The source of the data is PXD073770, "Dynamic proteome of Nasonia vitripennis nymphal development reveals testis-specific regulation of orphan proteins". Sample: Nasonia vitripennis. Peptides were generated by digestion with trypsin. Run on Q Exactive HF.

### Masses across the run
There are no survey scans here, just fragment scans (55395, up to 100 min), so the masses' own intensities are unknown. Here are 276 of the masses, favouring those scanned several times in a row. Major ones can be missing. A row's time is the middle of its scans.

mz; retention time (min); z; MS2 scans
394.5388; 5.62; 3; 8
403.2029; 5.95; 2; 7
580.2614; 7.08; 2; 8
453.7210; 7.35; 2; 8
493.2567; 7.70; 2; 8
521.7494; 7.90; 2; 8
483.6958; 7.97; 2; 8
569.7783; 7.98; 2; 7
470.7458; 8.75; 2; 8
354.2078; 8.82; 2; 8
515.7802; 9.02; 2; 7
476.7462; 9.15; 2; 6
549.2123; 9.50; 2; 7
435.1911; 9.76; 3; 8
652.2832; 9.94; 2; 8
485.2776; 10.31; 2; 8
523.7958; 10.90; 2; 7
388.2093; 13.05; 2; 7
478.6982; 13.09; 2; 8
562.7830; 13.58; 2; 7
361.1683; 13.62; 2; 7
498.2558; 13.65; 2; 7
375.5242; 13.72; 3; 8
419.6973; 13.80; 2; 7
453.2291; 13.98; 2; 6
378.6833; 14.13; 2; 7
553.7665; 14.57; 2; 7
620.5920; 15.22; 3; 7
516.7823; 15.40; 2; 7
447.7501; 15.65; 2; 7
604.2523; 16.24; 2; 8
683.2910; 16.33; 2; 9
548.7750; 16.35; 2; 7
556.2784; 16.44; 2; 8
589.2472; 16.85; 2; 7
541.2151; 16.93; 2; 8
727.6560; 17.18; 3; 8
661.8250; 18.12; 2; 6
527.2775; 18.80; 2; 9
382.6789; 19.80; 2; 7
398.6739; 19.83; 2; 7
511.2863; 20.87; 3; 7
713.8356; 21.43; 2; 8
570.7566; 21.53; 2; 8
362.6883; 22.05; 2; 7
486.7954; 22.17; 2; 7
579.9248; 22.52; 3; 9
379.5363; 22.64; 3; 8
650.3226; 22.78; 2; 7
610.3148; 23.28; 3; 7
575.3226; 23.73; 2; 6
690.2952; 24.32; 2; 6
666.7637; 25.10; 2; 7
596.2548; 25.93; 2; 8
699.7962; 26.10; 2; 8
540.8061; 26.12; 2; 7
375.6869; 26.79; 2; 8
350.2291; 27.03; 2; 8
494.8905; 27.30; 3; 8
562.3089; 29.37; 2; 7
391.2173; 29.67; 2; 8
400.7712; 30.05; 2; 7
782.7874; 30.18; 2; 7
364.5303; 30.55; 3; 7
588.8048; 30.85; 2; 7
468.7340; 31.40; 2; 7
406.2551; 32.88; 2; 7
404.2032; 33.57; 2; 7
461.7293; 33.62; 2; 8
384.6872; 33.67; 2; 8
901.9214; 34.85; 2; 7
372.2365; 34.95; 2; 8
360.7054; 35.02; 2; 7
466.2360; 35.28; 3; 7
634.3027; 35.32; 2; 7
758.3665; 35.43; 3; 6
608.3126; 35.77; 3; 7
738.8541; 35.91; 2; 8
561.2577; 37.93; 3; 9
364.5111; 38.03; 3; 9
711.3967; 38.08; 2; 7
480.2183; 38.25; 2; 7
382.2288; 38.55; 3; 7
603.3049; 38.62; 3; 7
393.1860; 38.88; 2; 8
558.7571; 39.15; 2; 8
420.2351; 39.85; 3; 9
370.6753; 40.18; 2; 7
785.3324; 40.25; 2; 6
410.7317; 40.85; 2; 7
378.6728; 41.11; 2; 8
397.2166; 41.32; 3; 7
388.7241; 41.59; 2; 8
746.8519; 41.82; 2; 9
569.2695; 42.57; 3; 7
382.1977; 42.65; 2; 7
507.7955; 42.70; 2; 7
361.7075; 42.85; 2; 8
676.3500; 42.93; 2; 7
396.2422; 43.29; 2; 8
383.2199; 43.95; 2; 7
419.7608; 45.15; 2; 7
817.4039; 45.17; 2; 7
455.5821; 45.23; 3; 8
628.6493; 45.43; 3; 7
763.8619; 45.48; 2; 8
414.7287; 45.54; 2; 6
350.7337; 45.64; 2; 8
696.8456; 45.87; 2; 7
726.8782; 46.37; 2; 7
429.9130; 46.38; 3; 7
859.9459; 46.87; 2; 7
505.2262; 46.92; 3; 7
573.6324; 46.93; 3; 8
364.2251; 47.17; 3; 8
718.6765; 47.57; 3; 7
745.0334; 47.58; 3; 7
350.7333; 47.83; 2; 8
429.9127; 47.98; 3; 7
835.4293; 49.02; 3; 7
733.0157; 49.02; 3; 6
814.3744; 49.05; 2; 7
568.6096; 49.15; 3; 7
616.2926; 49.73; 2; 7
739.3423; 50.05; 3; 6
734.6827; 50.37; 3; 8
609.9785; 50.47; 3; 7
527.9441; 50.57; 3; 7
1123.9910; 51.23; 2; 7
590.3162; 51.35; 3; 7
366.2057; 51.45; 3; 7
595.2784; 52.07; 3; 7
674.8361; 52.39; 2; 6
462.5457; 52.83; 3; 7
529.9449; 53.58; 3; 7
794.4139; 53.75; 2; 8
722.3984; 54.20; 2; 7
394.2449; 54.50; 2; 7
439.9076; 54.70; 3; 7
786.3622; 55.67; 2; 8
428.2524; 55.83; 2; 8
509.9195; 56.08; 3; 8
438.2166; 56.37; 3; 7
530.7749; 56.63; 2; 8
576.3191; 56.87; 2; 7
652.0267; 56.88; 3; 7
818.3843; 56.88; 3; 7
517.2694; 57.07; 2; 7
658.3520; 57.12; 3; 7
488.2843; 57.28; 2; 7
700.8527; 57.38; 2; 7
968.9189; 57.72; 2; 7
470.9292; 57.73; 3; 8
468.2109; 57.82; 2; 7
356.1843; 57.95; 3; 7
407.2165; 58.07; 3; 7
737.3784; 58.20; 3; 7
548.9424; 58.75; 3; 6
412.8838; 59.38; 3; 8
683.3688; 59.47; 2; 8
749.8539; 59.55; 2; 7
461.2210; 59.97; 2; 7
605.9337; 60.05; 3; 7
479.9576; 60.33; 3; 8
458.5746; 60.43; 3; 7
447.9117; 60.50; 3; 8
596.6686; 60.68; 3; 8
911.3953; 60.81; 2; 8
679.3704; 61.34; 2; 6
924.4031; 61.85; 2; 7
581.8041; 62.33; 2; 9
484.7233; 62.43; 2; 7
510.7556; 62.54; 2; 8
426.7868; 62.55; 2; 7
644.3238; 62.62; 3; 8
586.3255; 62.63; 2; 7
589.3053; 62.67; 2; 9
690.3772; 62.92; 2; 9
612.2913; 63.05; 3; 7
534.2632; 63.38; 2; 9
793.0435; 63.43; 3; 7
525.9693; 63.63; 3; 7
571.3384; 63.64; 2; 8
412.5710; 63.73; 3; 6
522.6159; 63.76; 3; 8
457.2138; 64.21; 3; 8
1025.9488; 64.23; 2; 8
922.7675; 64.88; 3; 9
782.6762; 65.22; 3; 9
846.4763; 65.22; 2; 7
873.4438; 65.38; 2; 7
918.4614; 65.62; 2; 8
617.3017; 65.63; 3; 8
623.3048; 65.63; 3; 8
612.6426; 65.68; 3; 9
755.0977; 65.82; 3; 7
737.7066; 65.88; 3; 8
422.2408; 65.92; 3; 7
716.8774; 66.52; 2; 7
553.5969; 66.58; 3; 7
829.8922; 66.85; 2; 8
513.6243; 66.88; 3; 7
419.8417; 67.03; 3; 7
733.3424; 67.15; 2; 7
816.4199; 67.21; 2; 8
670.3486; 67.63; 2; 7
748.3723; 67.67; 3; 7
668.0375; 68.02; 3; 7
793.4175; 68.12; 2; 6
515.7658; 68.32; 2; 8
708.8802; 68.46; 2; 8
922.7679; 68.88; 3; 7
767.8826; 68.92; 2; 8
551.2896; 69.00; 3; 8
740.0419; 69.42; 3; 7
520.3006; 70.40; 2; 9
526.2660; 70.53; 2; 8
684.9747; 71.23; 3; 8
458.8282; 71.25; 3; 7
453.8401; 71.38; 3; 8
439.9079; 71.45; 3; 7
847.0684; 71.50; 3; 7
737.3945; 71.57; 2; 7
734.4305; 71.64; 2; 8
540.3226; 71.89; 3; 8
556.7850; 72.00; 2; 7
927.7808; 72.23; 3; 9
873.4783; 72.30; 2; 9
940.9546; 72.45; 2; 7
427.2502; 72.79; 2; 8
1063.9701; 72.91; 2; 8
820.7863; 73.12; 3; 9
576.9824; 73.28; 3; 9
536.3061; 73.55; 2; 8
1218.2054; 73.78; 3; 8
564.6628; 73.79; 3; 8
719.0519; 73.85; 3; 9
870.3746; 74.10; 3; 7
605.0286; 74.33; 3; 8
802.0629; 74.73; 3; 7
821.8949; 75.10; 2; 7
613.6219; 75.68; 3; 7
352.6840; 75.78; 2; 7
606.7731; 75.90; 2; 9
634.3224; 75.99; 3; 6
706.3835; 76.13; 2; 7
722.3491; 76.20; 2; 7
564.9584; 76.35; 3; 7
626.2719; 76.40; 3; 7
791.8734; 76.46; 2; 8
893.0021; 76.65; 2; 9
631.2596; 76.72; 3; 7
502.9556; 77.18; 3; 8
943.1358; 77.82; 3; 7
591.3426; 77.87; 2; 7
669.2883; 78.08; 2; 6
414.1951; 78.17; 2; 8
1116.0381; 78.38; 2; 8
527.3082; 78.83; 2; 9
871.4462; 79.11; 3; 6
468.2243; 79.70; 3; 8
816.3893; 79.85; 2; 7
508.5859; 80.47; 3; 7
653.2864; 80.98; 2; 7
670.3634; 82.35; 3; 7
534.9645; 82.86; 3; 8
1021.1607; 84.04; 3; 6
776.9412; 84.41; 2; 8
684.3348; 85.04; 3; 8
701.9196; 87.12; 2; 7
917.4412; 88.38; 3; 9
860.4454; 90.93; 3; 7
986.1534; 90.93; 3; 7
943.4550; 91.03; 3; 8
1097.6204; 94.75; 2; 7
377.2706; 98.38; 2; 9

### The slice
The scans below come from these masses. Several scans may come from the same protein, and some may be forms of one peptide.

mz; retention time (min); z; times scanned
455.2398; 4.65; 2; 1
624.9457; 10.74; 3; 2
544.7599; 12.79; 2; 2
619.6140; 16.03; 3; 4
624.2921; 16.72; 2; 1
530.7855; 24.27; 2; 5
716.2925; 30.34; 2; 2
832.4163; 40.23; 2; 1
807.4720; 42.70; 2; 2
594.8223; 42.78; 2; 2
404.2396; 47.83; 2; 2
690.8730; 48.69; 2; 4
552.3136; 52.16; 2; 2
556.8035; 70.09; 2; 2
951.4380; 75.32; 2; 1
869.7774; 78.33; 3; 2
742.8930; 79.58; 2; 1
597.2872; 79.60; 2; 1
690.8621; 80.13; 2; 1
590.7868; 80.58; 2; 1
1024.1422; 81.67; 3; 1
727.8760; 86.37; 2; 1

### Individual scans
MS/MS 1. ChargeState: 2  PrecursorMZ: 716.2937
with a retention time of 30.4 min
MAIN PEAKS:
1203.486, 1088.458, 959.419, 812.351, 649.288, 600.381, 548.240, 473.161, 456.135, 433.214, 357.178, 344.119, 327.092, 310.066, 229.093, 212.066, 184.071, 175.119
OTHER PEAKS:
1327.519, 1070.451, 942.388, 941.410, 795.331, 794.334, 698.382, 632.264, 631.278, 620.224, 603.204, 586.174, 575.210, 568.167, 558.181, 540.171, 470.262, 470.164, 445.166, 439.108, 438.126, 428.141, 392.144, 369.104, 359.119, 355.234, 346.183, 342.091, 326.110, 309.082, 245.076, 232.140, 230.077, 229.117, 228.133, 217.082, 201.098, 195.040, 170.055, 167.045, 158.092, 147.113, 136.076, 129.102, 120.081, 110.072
Candidate sequences:
1) NNDEFYTDSNGR (secure)
Source protein: Alpha-mannosidase (A0A7M7GDS8)
Interpreted peaks: y1 +R (175.119), y2 +G (232.140), y3 +N (346.183), y4 +S (433.214), y5 +D (548.240), y6 +T (649.288), y7 +Y (812.351), y8 +F (959.419), y9 +E (1088.458), y10 +D (1203.486), b2 +NN (229.093), b3 +D (344.119), b4 +E (473.161), b5 +F (620.224), y1-17 (158.092), y6-18 (631.278), y6-17 (632.264), y7-18 (794.334), y7-17 (795.331), y8-18 (941.410), y8-17 (942.388), y9-18 (1070.451), b2-17 (212.066), b3-18 (326.110), b3-17 (327.092), b4-17 (456.135), b5-17 (603.204), a2 (201.098), a4 (445.166), internal-TD (217.082), internal-ND (230.077), internal-DE (245.076), internal-NDE (359.119), internal-DEF (392.144), imm(F) (120.081), imm(Y) (136.076)

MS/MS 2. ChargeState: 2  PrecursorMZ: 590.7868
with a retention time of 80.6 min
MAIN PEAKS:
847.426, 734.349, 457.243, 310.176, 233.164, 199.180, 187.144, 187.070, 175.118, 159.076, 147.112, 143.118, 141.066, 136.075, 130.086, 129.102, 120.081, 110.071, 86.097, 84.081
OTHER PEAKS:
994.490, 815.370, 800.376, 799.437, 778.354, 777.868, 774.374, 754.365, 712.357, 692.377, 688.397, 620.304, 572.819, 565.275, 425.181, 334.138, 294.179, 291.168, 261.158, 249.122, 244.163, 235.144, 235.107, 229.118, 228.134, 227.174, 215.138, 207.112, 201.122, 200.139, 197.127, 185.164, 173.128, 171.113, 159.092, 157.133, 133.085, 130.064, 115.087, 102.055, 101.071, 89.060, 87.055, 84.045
Candidate sequences:
1) ADFLNYFYK (secure)
Source protein: WH1 domain-containing protein (100116286, A0A7M7HCE1)
Interpreted peaks: y1 +K (147.112), y2 +Y (310.176), y3 +F (457.243), y4 +Y (620.304), y5 +N (734.349), y6 +L (847.426), y7 +F (994.490), b2 +AD (187.070), b3 +F (334.138), y1-18 (129.102), y1-17 (130.086), a2 (159.076), internal-LN-28 (200.139), internal-LN (228.134), internal-FL-28 (233.164), internal-FL (261.158), internal-NYF (425.181), imm(K-17) (84.081), imm(L/I) (86.097), imm(N) (87.055), imm(F) (120.081), imm(Y) (136.075)

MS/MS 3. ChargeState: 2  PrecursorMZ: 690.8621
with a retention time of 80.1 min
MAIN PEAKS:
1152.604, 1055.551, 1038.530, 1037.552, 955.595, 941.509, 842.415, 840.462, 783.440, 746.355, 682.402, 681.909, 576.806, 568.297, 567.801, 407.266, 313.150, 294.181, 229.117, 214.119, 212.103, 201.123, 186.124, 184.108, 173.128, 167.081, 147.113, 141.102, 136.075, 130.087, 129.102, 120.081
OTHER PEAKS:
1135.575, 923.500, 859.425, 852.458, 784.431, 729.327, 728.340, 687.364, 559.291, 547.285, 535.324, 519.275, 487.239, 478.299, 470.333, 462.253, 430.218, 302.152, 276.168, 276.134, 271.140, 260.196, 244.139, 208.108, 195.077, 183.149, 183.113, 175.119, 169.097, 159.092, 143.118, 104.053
Candidate sequences:
1) DLPNTGTFQIFK (secure)
Source protein: Alpha-mannosidase (A0A7M7GDS8)
Interpreted peaks: y1 +K (147.113), y2 +F (294.181), y3 +I (407.266), y4 +Q (535.324), y6 +TF (783.440), y7 +G (840.462), y8 +T (941.509), y9 +N (1055.551), y10 +P (1152.604), y10^2 (576.806), b2 +DL (229.117), y1-18 (129.102), y1-17 (130.087), y2-18 (276.168), y8-18 (923.500), y8-18^2 (462.253), y9-18 (1037.552), y9-17 (1038.530), y9-18^2 (519.275), y10-17 (1135.575), y10-18^2 (567.801), y10-17^2 (568.297), a2 (201.123), internal-PN-28 (184.108), internal-PN (212.103), internal-FQ (276.134), internal-PNT (313.150), imm(F) (120.081)

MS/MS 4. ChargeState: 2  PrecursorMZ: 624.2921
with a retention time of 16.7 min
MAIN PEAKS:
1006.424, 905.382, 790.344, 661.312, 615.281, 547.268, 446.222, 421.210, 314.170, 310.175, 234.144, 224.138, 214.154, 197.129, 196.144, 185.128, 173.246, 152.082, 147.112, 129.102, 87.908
Candidate sequences:
1) QLTDENTPDSK (secure)
Source protein: WH1 domain-containing protein (100116286, A0A7M7HCE1)
Interpreted peaks: y1 +K (147.112), y2 +S (234.144), y4 +PD (446.222), y5 +T (547.268), y6 +N (661.312), y7 +E (790.344), y8 +D (905.382), y9 +T (1006.424), y1-18 (129.102), b2-18 (224.138), a2 (214.154), precursor-18^2 (615.281)

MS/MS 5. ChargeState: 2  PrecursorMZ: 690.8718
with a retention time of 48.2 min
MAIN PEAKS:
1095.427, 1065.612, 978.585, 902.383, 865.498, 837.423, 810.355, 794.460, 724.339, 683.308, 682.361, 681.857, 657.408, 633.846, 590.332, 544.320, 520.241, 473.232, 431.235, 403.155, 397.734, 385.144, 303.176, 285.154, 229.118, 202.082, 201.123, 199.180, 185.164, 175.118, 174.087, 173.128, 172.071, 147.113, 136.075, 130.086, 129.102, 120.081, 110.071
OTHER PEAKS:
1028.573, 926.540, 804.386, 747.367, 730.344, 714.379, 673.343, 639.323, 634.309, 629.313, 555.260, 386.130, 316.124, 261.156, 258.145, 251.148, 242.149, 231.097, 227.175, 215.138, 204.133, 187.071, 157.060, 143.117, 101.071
Candidate sequences:
1) NSNSLAHLLQGAR (secure)
Source protein: N-alpha-acetyltransferase 15, NatA auxiliary subunit (A0A7M7Q6R8)
Interpreted peaks: y1 +R (175.118), y3 +GA (303.176), y4 +Q (431.235), y5 +L (544.320), y6 +L (657.408), y7 +H (794.460), y7^2 (397.734), y8 +A (865.498), y9 +L (978.585), y10 +S (1065.612), y11^2 +N (590.332), y12^2 +S (633.846), b2 +NS (202.082), b3 +N (316.124), b4 +S (403.155), b7 +LAH (724.339), b8 +L (837.423), b4-18 (385.144), b4-17 (386.130), a2 (174.087), precursor-18^2 (681.857), precursor-17^2 (682.361), internal-SL-28 (173.128), internal-LL-28 (199.180), internal-SL (201.123), internal-LL (227.175), internal-LQ (242.149), internal-HL (251.148), imm(Q) (101.071), imm(H) (110.071)

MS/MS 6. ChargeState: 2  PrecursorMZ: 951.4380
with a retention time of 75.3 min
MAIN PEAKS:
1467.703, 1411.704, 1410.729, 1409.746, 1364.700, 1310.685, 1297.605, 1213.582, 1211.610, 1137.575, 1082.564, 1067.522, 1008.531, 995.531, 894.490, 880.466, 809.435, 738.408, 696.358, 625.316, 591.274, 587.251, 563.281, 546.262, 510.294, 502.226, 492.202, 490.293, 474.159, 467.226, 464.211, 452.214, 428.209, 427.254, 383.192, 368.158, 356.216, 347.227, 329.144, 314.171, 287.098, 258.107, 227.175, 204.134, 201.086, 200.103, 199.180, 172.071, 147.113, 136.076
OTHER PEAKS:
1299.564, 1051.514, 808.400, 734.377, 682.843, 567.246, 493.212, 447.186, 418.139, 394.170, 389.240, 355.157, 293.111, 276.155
Candidate sequences:
1) NGDFGLC[Carbamidomethyl]EQAIADYTVK isolated at M+1 (secure)
Source protein: N-alpha-acetyltransferase 15, NatA auxiliary subunit (A0A7M7Q6R8)
Interpreted peaks: y1 +K (147.113), y3 +TV (347.227), y4 +Y (510.294), y5 +D (625.316), y6 +A (696.358), y7 +I (809.435), y8 +A (880.466), y9 +Q (1008.531), y10 +E (1137.575), y11 +C[Carbamidomethyl] (1297.605), y13 +GL (1467.703), b2 +NG (172.071), b3 +D (287.098), b5-17 (474.159), b6-17 (587.251), internal-EQA (329.144), internal-C[Carbamidomethyl]EQ (418.139), imm(Y) (136.076)

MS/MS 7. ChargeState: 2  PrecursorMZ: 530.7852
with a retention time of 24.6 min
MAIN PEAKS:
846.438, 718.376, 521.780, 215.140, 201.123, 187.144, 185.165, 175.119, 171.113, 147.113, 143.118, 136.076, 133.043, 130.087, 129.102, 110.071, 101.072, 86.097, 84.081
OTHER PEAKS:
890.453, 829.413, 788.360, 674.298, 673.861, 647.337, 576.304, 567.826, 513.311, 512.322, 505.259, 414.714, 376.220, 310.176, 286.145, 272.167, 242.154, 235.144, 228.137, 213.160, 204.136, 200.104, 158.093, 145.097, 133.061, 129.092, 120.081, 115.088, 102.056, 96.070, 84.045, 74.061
Candidate sequences:
1) TLQAAAESAAK (secure)
Source protein: C2H2-type domain-containing protein (A0A7M7H6M0)
Interpreted peaks: y1 +K (147.113), y4 +SAA (376.220), y5 +E (505.259), y6 +A (576.304), y7 +A (647.337), y8 +A (718.376), y9 +Q (846.438), b2 +TL (215.140), y1-18 (129.102), y1-17 (130.087), y2-17 (201.123), y9-17 (829.413), y9-18^2 (414.714), a1 (74.061), a2 (187.144), precursor-18^2 (521.780), imm(E-18) (84.045), imm(K-17) (84.081), imm(L/I) (86.097), imm(Q) (101.072), imm(E) (102.056)

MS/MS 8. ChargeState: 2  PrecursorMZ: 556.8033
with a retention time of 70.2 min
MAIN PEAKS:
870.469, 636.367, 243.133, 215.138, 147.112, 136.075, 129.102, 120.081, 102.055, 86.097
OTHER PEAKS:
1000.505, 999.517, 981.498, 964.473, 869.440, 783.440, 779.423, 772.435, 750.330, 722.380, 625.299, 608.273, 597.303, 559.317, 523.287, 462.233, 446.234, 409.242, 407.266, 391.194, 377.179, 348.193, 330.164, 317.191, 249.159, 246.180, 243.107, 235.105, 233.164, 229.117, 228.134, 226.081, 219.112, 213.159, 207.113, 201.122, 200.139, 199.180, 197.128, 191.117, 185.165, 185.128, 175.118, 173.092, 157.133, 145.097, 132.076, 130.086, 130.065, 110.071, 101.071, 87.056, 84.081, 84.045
Candidate sequences:
1) LESFLNYVK (secure)
Source protein: Alpha-mannosidase (A0A7M7GDS8)
Interpreted peaks: y1 +K (147.112), y2 +V (246.180), y3 +Y (409.242), y4 +N (523.287), y5 +L (636.367), y6 +F (783.440), y7 +S (870.469), y8 +E (999.517), b2 +LE (243.133), b3 +S (330.164), y1-18 (129.102), y1-17 (130.086), y8-18 (981.498), a2 (215.138), internal-LN-28 (200.139), internal-SF-28 (207.113), internal-LN (228.134), internal-SF (235.105), internal-SFL (348.193), internal-NYV (377.179), internal-LNY (391.194), internal-SFLN (462.233), imm(E-18) (84.045), imm(K-17) (84.081), imm(L/I) (86.097), imm(N) (87.056), imm(E) (102.055), imm(F) (120.081), imm(Y) (136.075)

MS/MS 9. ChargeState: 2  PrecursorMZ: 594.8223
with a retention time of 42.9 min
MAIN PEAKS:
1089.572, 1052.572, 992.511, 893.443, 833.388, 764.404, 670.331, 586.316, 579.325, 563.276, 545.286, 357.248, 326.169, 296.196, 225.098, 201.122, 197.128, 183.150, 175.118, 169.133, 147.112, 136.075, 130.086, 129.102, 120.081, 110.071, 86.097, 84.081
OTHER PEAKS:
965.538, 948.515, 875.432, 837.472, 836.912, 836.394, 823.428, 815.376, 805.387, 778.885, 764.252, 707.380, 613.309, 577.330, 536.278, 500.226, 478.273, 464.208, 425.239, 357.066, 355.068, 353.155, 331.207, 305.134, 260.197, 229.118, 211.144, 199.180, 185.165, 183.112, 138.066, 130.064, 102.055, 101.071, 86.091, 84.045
Candidate sequences:
1) VPVEGQTFGVR (secure)
Source protein: Alpha-mannosidase (A0A7M7GDS8)
Interpreted peaks: y1 +R (175.118), y3 +GV (331.207), y4 +F (478.273), y5 +T (579.325), y6 +Q (707.380), y7 +G (764.404), y8 +E (893.443), y9 +V (992.511), y10 +P (1089.572), y10^2 (545.286), b2 +VP (197.128), b3 +V (296.196), b4 +E (425.239), y8-18 (875.432), y10-18^2 (536.278), a2 (169.133), internal-VE-28 (201.122), internal-VE (229.118), internal-PVE (326.169), imm(E-18) (84.045), imm(Q) (101.071), imm(E) (102.055), imm(F) (120.081)
Probable co-eluting peptide: HSQFIGYPIK/2 at m/z 595.32, with y1 (147.112), b2 (225.098), y2 (260.197), b3 (353.155), y3 (357.248), b4 (500.226), y5 (577.330), b5 (613.309), b6 (670.331), b7 (833.388), y8 (965.538), y9 (1052.572)

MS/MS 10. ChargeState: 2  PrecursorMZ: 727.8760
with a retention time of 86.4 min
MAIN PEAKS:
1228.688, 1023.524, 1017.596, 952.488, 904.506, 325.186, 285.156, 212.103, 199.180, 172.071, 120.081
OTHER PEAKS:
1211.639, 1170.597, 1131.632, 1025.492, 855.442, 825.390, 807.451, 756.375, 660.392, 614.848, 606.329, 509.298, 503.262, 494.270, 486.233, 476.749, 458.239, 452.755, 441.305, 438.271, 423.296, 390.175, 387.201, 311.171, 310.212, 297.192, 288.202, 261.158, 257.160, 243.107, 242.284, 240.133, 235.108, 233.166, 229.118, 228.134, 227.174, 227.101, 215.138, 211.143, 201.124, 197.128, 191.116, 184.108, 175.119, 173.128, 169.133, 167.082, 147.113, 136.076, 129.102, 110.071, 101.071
Candidate sequences:
1) GNLFAPVFDAFTR (secure)
Source protein: WH1 domain-containing protein (100116286, A0A7M7HCE1)
Interpreted peaks: y1 +R (175.119), y4 +AFT (494.270), y6 +FD (756.375), y7 +V (855.442), y8 +P (952.488), y8^2 (476.749), y9 +A (1023.524), y10 +F (1170.597), b2 +GN (172.071), b3 +L (285.156), b5 +FA (503.262), b5-17 (486.233), a3 (257.160), imm(F) (120.081)
Probable co-eluting peptide: IIPNIPFQMLLR/2 at m/z 727.93, with b2 (227.174), y2 (288.202), b4 (438.271), y6 (807.451), y7 (904.506), y8 (1017.596), y9 (1131.632), y10 (1228.688)

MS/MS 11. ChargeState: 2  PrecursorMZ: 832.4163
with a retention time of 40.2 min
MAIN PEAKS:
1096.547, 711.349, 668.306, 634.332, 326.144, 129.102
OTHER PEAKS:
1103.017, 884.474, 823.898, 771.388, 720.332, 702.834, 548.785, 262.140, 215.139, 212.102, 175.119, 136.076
Candidate sequences:
1) LEPNNPDLHSC[Carbamidomethyl]LVR (probable)
Source protein: N-alpha-acetyltransferase 15, NatA auxiliary subunit (A0A7M7Q6R8)
Interpreted peaks: y1 +R (175.119), y5 (634.332), y6 +H (771.388), y7 +L (884.474), y9 +PD (1096.547), y9^2 (548.785), y12^2 +PNN (711.349), y12-17^2 (702.834), a2 (215.139), precursor-17^2 (823.898), internal-PN (212.102), internal-PNN (326.144)

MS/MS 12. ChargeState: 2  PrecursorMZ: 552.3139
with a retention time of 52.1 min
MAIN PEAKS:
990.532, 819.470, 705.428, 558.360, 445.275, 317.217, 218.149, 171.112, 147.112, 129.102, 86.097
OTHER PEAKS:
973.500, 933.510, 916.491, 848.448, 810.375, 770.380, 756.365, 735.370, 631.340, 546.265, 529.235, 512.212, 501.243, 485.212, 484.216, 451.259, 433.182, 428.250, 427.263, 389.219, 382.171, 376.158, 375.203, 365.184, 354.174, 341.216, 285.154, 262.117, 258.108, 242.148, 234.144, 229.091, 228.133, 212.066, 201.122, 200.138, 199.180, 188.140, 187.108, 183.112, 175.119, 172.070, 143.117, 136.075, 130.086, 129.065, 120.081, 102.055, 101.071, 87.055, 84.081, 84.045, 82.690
Candidate sequences:
1) IGNNFLQVAK (secure)
Source protein: Alpha-mannosidase (A0A7M7GDS8)
Interpreted peaks: y1 +K (147.112), y2 +A (218.149), y3 +V (317.217), y4 +Q (445.275), y5 +L (558.360), y6 +F (705.428), y7 +N (819.470), y8 +N (933.510), y9 +G (990.532), b2 +IG (171.112), b3 +N (285.154), b5 +NF (546.265), y1-18 (129.102), y1-17 (130.086), y2-18 (200.138), y2-17 (201.122), y4-18 (427.263), y4-17 (428.250), y8-17 (916.491), y9-17 (973.500), b4-17 (382.171), b5-17 (529.235), b7-17 (770.380), a2 (143.117), internal-GN (172.070), internal-QV (228.133), internal-NN (229.091), internal-LQ (242.148), internal-NF (262.117), internal-LQV (341.216), internal-NFL (375.203), internal-NNF (376.158), internal-FLQ (389.219), internal-GNNF (433.182), imm(Q-17) (84.045), imm(K-17) (84.081), imm(L/I) (86.097), imm(N) (87.055), imm(Q) (101.071), imm(F) (120.081)

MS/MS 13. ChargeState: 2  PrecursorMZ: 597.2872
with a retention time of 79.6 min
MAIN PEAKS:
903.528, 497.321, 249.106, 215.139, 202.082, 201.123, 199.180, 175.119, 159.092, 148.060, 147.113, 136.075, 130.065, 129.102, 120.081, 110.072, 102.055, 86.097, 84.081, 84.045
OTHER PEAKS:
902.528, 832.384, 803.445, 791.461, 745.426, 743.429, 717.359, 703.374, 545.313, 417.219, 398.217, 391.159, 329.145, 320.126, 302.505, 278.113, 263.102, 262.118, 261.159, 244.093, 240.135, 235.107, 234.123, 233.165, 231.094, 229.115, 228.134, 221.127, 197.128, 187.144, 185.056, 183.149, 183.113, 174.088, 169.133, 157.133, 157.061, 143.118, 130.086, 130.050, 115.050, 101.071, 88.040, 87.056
Candidate sequences: unassigned

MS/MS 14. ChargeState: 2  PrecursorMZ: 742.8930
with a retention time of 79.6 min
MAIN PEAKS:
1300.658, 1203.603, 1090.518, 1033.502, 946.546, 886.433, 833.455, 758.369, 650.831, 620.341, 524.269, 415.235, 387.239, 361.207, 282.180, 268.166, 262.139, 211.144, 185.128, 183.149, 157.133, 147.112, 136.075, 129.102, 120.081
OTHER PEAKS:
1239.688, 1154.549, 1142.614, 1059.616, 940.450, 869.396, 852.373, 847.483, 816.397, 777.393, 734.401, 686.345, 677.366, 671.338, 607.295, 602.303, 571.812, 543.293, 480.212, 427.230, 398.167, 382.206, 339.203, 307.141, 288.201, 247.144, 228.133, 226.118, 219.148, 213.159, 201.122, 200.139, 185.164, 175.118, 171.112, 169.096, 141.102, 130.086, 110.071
Candidate sequences:
1) IAPLGFQSFYVDK (secure)
Source protein: Alpha-mannosidase (A0A7M7GDS8)
Interpreted peaks: y1 +K (147.112), y2 +D (262.139), y3 +V (361.207), y4 +Y (524.269), y5 +F (671.338), y6 +S (758.369), y7 +Q (886.433), y8 +F (1033.502), y9 +G (1090.518), y10 +L (1203.603), y10^2 (602.303), y11 +P (1300.658), y11^2 (650.831), y12^2 +A (686.345), b2 +IA (185.128), b3 +P (282.180), y1-18 (129.102), y1-17 (130.086), y7-17 (869.396), a2 (157.133), internal-AP-28 (141.102), internal-AP (169.096), internal-PL-28 (183.149), internal-PL (211.144), internal-PLG (268.166), internal-APLG (339.203), internal-SFY (398.167), internal-PLGF (415.235), internal-PLGFQ (543.293), imm(F) (120.081), imm(Y) (136.075)
Probable co-eluting peptide: LGANAILGVSLAVC[Carbamidomethyl]K/2 at m/z 743.43, with b2 (171.112), y2 (307.141), b5 (427.230), y6 (677.366), y8 (833.455), y10 (1059.616)

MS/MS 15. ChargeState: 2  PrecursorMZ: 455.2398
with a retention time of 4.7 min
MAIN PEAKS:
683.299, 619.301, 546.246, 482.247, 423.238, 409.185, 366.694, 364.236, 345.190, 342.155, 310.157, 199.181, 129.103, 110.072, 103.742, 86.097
Candidate sequences:
1) LLHHSM[Oxidation]R (secure)
Source protein: Alpha-mannosidase (A0A7M7GDS8)
Interpreted peaks: y3 +SM[Oxidation]R (409.185), y4 +H (546.246), y5 +H (683.299), y5^2 (342.155), b3 +LLH (364.236), y4-64 (482.247), y5-64 (619.301), y5-64^2 (310.157), a2 (199.181), precursor-64^2 (423.238), imm(L/I) (86.097), imm(H) (110.072)

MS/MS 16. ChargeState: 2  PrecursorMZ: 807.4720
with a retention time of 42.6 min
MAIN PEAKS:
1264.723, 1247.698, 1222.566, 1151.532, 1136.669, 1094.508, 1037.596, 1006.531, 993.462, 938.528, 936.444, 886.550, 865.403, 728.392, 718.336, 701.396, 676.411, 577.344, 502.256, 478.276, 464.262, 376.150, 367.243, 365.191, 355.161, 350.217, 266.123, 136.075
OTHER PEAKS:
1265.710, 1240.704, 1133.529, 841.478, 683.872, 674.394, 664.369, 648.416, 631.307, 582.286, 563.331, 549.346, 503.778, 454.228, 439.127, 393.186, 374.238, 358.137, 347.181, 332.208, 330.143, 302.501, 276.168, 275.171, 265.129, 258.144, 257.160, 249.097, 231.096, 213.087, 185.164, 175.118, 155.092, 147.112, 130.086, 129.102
Candidate sequences:
1) IVHQVVPIPEQVQK (secure)
Source protein: Alpha-mannosidase (A0A7M7GDS8)
Interpreted peaks: y1 +K (147.112), y2 +Q (275.171), y3 +V (374.238), y6 +PEQ (728.392), y7 +I (841.478), y8 +P (938.528), y9 +V (1037.596), y10 +V (1136.669), y11 +Q (1264.723), y12^2 +H (701.396), b3 +IVH (350.217), b4 +Q (478.276), b5 +V (577.344), b6 +V (676.411), b8 +PI (886.550), b11 +PEQ (1240.704), y1-18 (129.102), y1-17 (130.086), y2-18 (257.160), y2-17 (258.144), y11-17 (1247.698), b3-18 (332.208), a2 (185.164), a5 (549.346), a6 (648.416), internal-HQ (266.123), internal-PEQ (355.161), internal-VHQ (365.191), internal-PEQV (454.228), internal-VHQV (464.262), internal-PEQVQ (582.286), internal-PIPEQV (664.369)
Probable co-eluting peptide: ETYAGTGAFSEPETR/2 at m/z 808.37, with y1 (175.118), b2 (231.096), y2 (276.168), y5 (631.307), y6 (718.336), y7 (865.403), y8 (936.444), y9 (993.462), y10 (1094.508), y11 (1151.532), y12 (1222.566)

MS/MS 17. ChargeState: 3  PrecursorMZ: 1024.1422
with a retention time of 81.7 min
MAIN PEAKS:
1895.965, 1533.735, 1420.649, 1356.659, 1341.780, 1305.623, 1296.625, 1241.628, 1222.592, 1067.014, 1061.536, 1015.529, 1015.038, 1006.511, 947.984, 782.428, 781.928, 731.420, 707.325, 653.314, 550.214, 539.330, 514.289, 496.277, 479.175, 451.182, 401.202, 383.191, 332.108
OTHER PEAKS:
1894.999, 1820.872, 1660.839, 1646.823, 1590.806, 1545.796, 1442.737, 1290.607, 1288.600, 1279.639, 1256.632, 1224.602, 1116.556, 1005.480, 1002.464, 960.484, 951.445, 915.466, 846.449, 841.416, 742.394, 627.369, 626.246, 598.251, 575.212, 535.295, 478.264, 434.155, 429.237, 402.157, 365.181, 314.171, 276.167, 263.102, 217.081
Candidate sequences:
1) TDDFFPYSSDPHAFWTGYFSSRPTLK isolated at M+1 (probable)
Source protein: Alpha-mannosidase (A0A7M7GDS8)
Interpreted peaks: y12 (1442.737), y14 +AF (1660.839), y16^2 +PH (947.984), y21^2 (1222.592), b2 +TD (217.081), b3 +D (332.108), b4 +F (479.175), b5 +F (626.246), a4 (451.182), a5 (598.251)

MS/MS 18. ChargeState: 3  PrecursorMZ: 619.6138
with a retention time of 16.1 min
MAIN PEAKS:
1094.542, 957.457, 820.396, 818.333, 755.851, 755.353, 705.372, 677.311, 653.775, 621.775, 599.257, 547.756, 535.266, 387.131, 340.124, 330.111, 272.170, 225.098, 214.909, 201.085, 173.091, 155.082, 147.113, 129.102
Candidate sequences:
1) EAM[Oxidation]GVMQHHDAVTGTEK (secure)
Source protein: Alpha-mannosidase (A0A7M7GDS8)
Interpreted peaks: y1 +K (147.113), y5 (535.266), y7 +AV (705.372), y8 +D (820.396), y9 +H (957.457), y10^2 +H (547.756), y12^2 +MQ (677.311), y14^2 +GV (755.353), b2 +EA (201.085), y1-18 (129.102), b3-18 (330.111), b4-18 (387.131), a2 (173.091), y14^2 M+1 (755.851)

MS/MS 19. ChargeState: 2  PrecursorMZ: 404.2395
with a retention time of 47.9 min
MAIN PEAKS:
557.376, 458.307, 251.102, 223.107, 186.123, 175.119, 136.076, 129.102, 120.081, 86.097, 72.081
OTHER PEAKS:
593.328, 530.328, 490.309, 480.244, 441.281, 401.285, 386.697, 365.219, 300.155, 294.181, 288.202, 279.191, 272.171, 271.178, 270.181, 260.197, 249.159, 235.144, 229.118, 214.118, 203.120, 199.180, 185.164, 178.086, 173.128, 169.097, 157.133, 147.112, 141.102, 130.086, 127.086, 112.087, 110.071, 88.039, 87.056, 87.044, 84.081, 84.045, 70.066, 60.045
Candidate sequences:
1) SYVGLLR (secure)
Source protein: N-alpha-acetyltransferase 15, NatA auxiliary subunit (A0A7M7Q6R8)
Interpreted peaks: y1 +R (175.119), y2 +L (288.202), y3 +L (401.285), y4 +G (458.307), y5 +V (557.376), y5^2 (279.191), b2 +SY (251.102), y2-17 (271.178), y4-17 (441.281), a1 (60.045), a2 (223.107), internal-VGL (270.181), imm(V) (72.081), imm(L/I) (86.097), imm(R-17) (112.087), imm(Y) (136.076)

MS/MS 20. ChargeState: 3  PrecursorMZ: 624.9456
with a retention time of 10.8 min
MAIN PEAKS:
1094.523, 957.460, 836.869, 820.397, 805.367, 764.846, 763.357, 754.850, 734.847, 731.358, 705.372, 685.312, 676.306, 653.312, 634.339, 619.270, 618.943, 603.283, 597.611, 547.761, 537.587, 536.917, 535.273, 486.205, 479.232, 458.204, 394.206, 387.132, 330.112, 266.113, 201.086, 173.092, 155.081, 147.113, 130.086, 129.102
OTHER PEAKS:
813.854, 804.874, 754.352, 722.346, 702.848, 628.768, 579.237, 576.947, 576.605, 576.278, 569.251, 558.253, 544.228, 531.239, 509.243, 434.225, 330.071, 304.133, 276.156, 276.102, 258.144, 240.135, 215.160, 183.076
Relative to scan 18, the neutral mass is about 16.00 Da heavier. The peaks in common include that scan's b2, y1, y5, y7, y8, y9 and y10^2. Moved by the same mass, divided by the ion's charge: that scan's y12^2 to 685.312, y14^2 to 763.357.
Candidate sequences:
1) EAM[Oxidation]GVM[Oxidation]QHHDAVTGTEK (secure)
Source protein: Alpha-mannosidase (A0A7M7GDS8)
Interpreted peaks: y1 +K (147.113), y2 +E (276.156), y4 +GT (434.225), y5 +T (535.273), y6 +V (634.339), y7 +A (705.372), y8 +D (820.397), y9 +H (957.460), y9^2 (479.232), y10 +H (1094.523), y10^2 (547.761), y12^2 +M[Oxidation]Q (685.312), y13^2 +V (734.847), y14^2 +G (763.357), y14^3 (509.243), y15^2 +M[Oxidation] (836.869), y15^3 (558.253), b2 +EA (201.086), y1-18 (129.102), y1-17 (130.086), y2-18 (258.144), y11-17^2 (603.283), y12-64^2 (653.312), y12-18^2 (676.306), y13-64^2 (702.848), y14-64^2 (731.358), y14-18^2 (754.352), y14-17^2 (754.850), y15-64^2 (804.874), b2-18 (183.076), b3-18 (330.112), b4-18 (387.132), b5-18 (486.205), a2 (173.092), precursor-18^3 (618.943), precursor-17^3 (619.270), internal-M[Oxidation]Q (276.102), internal-M[Oxidation]GV (304.133)

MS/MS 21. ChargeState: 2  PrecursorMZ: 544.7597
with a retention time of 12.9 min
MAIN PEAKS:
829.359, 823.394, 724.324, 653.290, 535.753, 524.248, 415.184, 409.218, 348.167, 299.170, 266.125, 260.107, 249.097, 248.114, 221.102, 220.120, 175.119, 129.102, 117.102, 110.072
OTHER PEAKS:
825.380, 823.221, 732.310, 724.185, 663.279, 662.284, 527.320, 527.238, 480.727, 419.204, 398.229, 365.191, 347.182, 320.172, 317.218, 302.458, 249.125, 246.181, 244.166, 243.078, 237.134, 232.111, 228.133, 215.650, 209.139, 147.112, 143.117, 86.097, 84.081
Candidate sequences:
1) QHVAEDYAR (secure)
Source protein: Alpha-mannosidase (A0A7M7GDS8)
Interpreted peaks: y1 +R (175.119), y3 +YA (409.218), y4 +D (524.248), y5 +E (653.290), y6 +A (724.324), y7 +V (823.394), y8^2 +H (480.727), b2 +QH (266.125), b3 +V (365.191), b2-18 (248.114), b2-17 (249.097), b3-18 (347.182), b3-17 (348.167), b4-17 (419.204), b6-18 (662.284), b6-17 (663.279), precursor-18^2 (535.753), internal-HV-28 (209.139), internal-HV (237.134), internal-VAED (415.184), imm(H) (110.072)

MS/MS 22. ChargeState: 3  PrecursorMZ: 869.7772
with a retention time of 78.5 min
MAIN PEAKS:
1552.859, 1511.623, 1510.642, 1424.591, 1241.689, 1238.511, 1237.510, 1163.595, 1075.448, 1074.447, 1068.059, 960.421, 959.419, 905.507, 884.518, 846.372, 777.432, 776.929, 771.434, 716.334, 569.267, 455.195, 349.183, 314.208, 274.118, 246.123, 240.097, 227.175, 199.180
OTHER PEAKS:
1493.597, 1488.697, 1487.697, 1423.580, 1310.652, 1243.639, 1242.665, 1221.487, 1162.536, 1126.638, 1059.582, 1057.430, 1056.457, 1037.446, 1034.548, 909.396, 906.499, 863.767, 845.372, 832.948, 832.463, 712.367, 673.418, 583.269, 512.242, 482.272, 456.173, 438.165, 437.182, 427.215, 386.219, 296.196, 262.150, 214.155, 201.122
Candidate sequences:
1) QQTDPDLEQPTLDELIPEKLER (probable)
Source protein: N-alpha-acetyltransferase 15, NatA auxiliary subunit (A0A7M7Q6R8)
Interpreted peaks: y6 (771.434), y6^2 (386.219), y7 +I (884.518), y9 +EL (1126.638), y13 (1552.859), y13^2 (776.929), y18^2 (1068.059), b2-17 (240.097), b4-17 (456.173), b8-18 (909.396), b9-18 (1037.446), precursor-18^3 (863.767), y13^2 M+1 (777.432)
Probable co-eluting peptide: LISWYDNEFGYSSR/2 at m/z 868.90, with b2 (227.175), y2 (262.150), b3 (314.208), y3 (349.183), y4 (512.242), y5 (569.267), y6 (716.334), y7 (845.372), y8 (959.419), y9 (1074.447), y10 (1237.510), y11 (1423.580)

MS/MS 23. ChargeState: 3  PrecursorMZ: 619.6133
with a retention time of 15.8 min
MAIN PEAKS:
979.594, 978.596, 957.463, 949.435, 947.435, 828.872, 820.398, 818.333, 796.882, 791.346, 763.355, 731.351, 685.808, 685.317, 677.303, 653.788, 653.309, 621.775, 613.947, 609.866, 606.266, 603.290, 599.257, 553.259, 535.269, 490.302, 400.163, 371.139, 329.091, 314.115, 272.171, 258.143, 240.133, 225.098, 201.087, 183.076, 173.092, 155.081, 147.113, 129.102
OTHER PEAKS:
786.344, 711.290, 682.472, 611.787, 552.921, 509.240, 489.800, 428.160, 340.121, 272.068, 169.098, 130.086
Same precursor as scan 18 and at about the same time. A modification may sit on another residue here, which would move the fragments between the two sites. Recurring here: scan 18's b2, y1, y5, y8 and y9.
Candidate sequences:
1) EAMGVM[Oxidation]QHHDAVTGTEK (secure)
Source protein: Alpha-mannosidase (A0A7M7GDS8)
Interpreted peaks: y1 +K (147.113), y5 (535.269), y8 +DAV (820.398), y9 +H (957.463), y11^2 +QH (611.787), y12^2 +M[Oxidation] (685.317), y14^2 +GV (763.355), y14^3 (509.240), y15^2 +M (828.872), y15^3 (552.921), b2 +EA (201.087), b15^2 (791.346), y1-18 (129.102), y1-17 (130.086), y2-18 (258.143), y11-17^2 (603.290), y12-64^2 (653.309), y15-64^2 (796.882), b2-18 (183.076), b3-18 (314.115), b4-18 (371.139), a2 (173.092), precursor-17^3 (613.947), y15^3 M+1 (553.259)

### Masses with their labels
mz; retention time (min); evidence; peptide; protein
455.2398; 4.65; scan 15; LLHHSM[Oxidation]R; Alpha-mannosidase (A0A7M7GDS8)
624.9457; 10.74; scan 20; EAM[Oxidation]GVM[Oxidation]QHHDAVTGTEK; Alpha-mannosidase (A0A7M7GDS8)
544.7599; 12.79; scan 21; QHVAEDYAR; Alpha-mannosidase (A0A7M7GDS8)
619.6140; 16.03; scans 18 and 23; EAM[Oxidation]GVMQHHDAVTGTEK; Alpha-mannosidase (A0A7M7GDS8)
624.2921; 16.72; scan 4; QLTDENTPDSK; WH1 domain-containing protein (A0A7M7HCE1)
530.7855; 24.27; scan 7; TLQAAAESAAK; C2H2-type domain-containing protein (A0A7M7H6M0)
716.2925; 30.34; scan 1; NNDEFYTDSNGR; Alpha-mannosidase (A0A7M7GDS8)
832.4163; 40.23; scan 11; LEPNNPDLHSC[Carbamidomethyl]LVR; N-alpha-acetyltransferase 15, NatA auxiliary subunit (A0A7M7Q6R8)
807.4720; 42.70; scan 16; IVHQVVPIPEQVQK; Alpha-mannosidase (A0A7M7GDS8)
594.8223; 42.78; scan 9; VPVEGQTFGVR; Alpha-mannosidase (A0A7M7GDS8)
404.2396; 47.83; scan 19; SYVGLLR; N-alpha-acetyltransferase 15, NatA auxiliary subunit (A0A7M7Q6R8)
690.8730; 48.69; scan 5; NSNSLAHLLQGAR; N-alpha-acetyltransferase 15, NatA auxiliary subunit (A0A7M7Q6R8)
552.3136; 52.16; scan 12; IGNNFLQVAK; Alpha-mannosidase (A0A7M7GDS8)
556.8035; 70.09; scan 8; LESFLNYVK; Alpha-mannosidase (A0A7M7GDS8)
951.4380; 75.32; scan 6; NGDFGLC[Carbamidomethyl]EQAIADYTVK isolated at M+1; N-alpha-acetyltransferase 15, NatA auxiliary subunit (A0A7M7Q6R8)
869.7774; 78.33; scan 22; QQTDPDLEQPTLDELIPEKLER; N-alpha-acetyltransferase 15, NatA auxiliary subunit (A0A7M7Q6R8)
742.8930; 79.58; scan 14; IAPLGFQSFYVDK; Alpha-mannosidase (A0A7M7GDS8)
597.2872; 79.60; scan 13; unlabelled; -
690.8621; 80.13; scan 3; DLPNTGTFQIFK; Alpha-mannosidase (A0A7M7GDS8)
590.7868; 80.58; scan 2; ADFLNYFYK; WH1 domain-containing protein (A0A7M7HCE1)
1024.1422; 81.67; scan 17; TDDFFPYSSDPHAFWTGYFSSRPTLK isolated at M+1; Alpha-mannosidase (A0A7M7GDS8)
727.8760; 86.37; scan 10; GNLFAPVFDAFTR; WH1 domain-containing protein (A0A7M7HCE1)

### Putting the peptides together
- Scans 1, 3, 8, 9, 12, 14, 15, 16, 17, 18, 20, 21 and 23: 11 peptides of Alpha-mannosidase (A0A7M7GDS8). These scans cover residues 279-287, 358-383, 388-397, 416-448, 511-521, 528-541, 560-572, 655-666 and 723-734 of its 1010 residues.
- Scans 2, 4 and 10: 3 peptides of WH1 domain-containing protein (100116286, A0A7M7HCE1). These scans cover residues 319-329, 460-468 and 566-578 of its 843 residues.
- Scans 5, 6, 11, 19 and 22: 5 peptides of N-alpha-acetyltransferase 15, NatA auxiliary subunit (A0A7M7Q6R8). These scans cover residues 536-542, 627-648, 700-713, 755-767 and 808-824 of its 867 residues.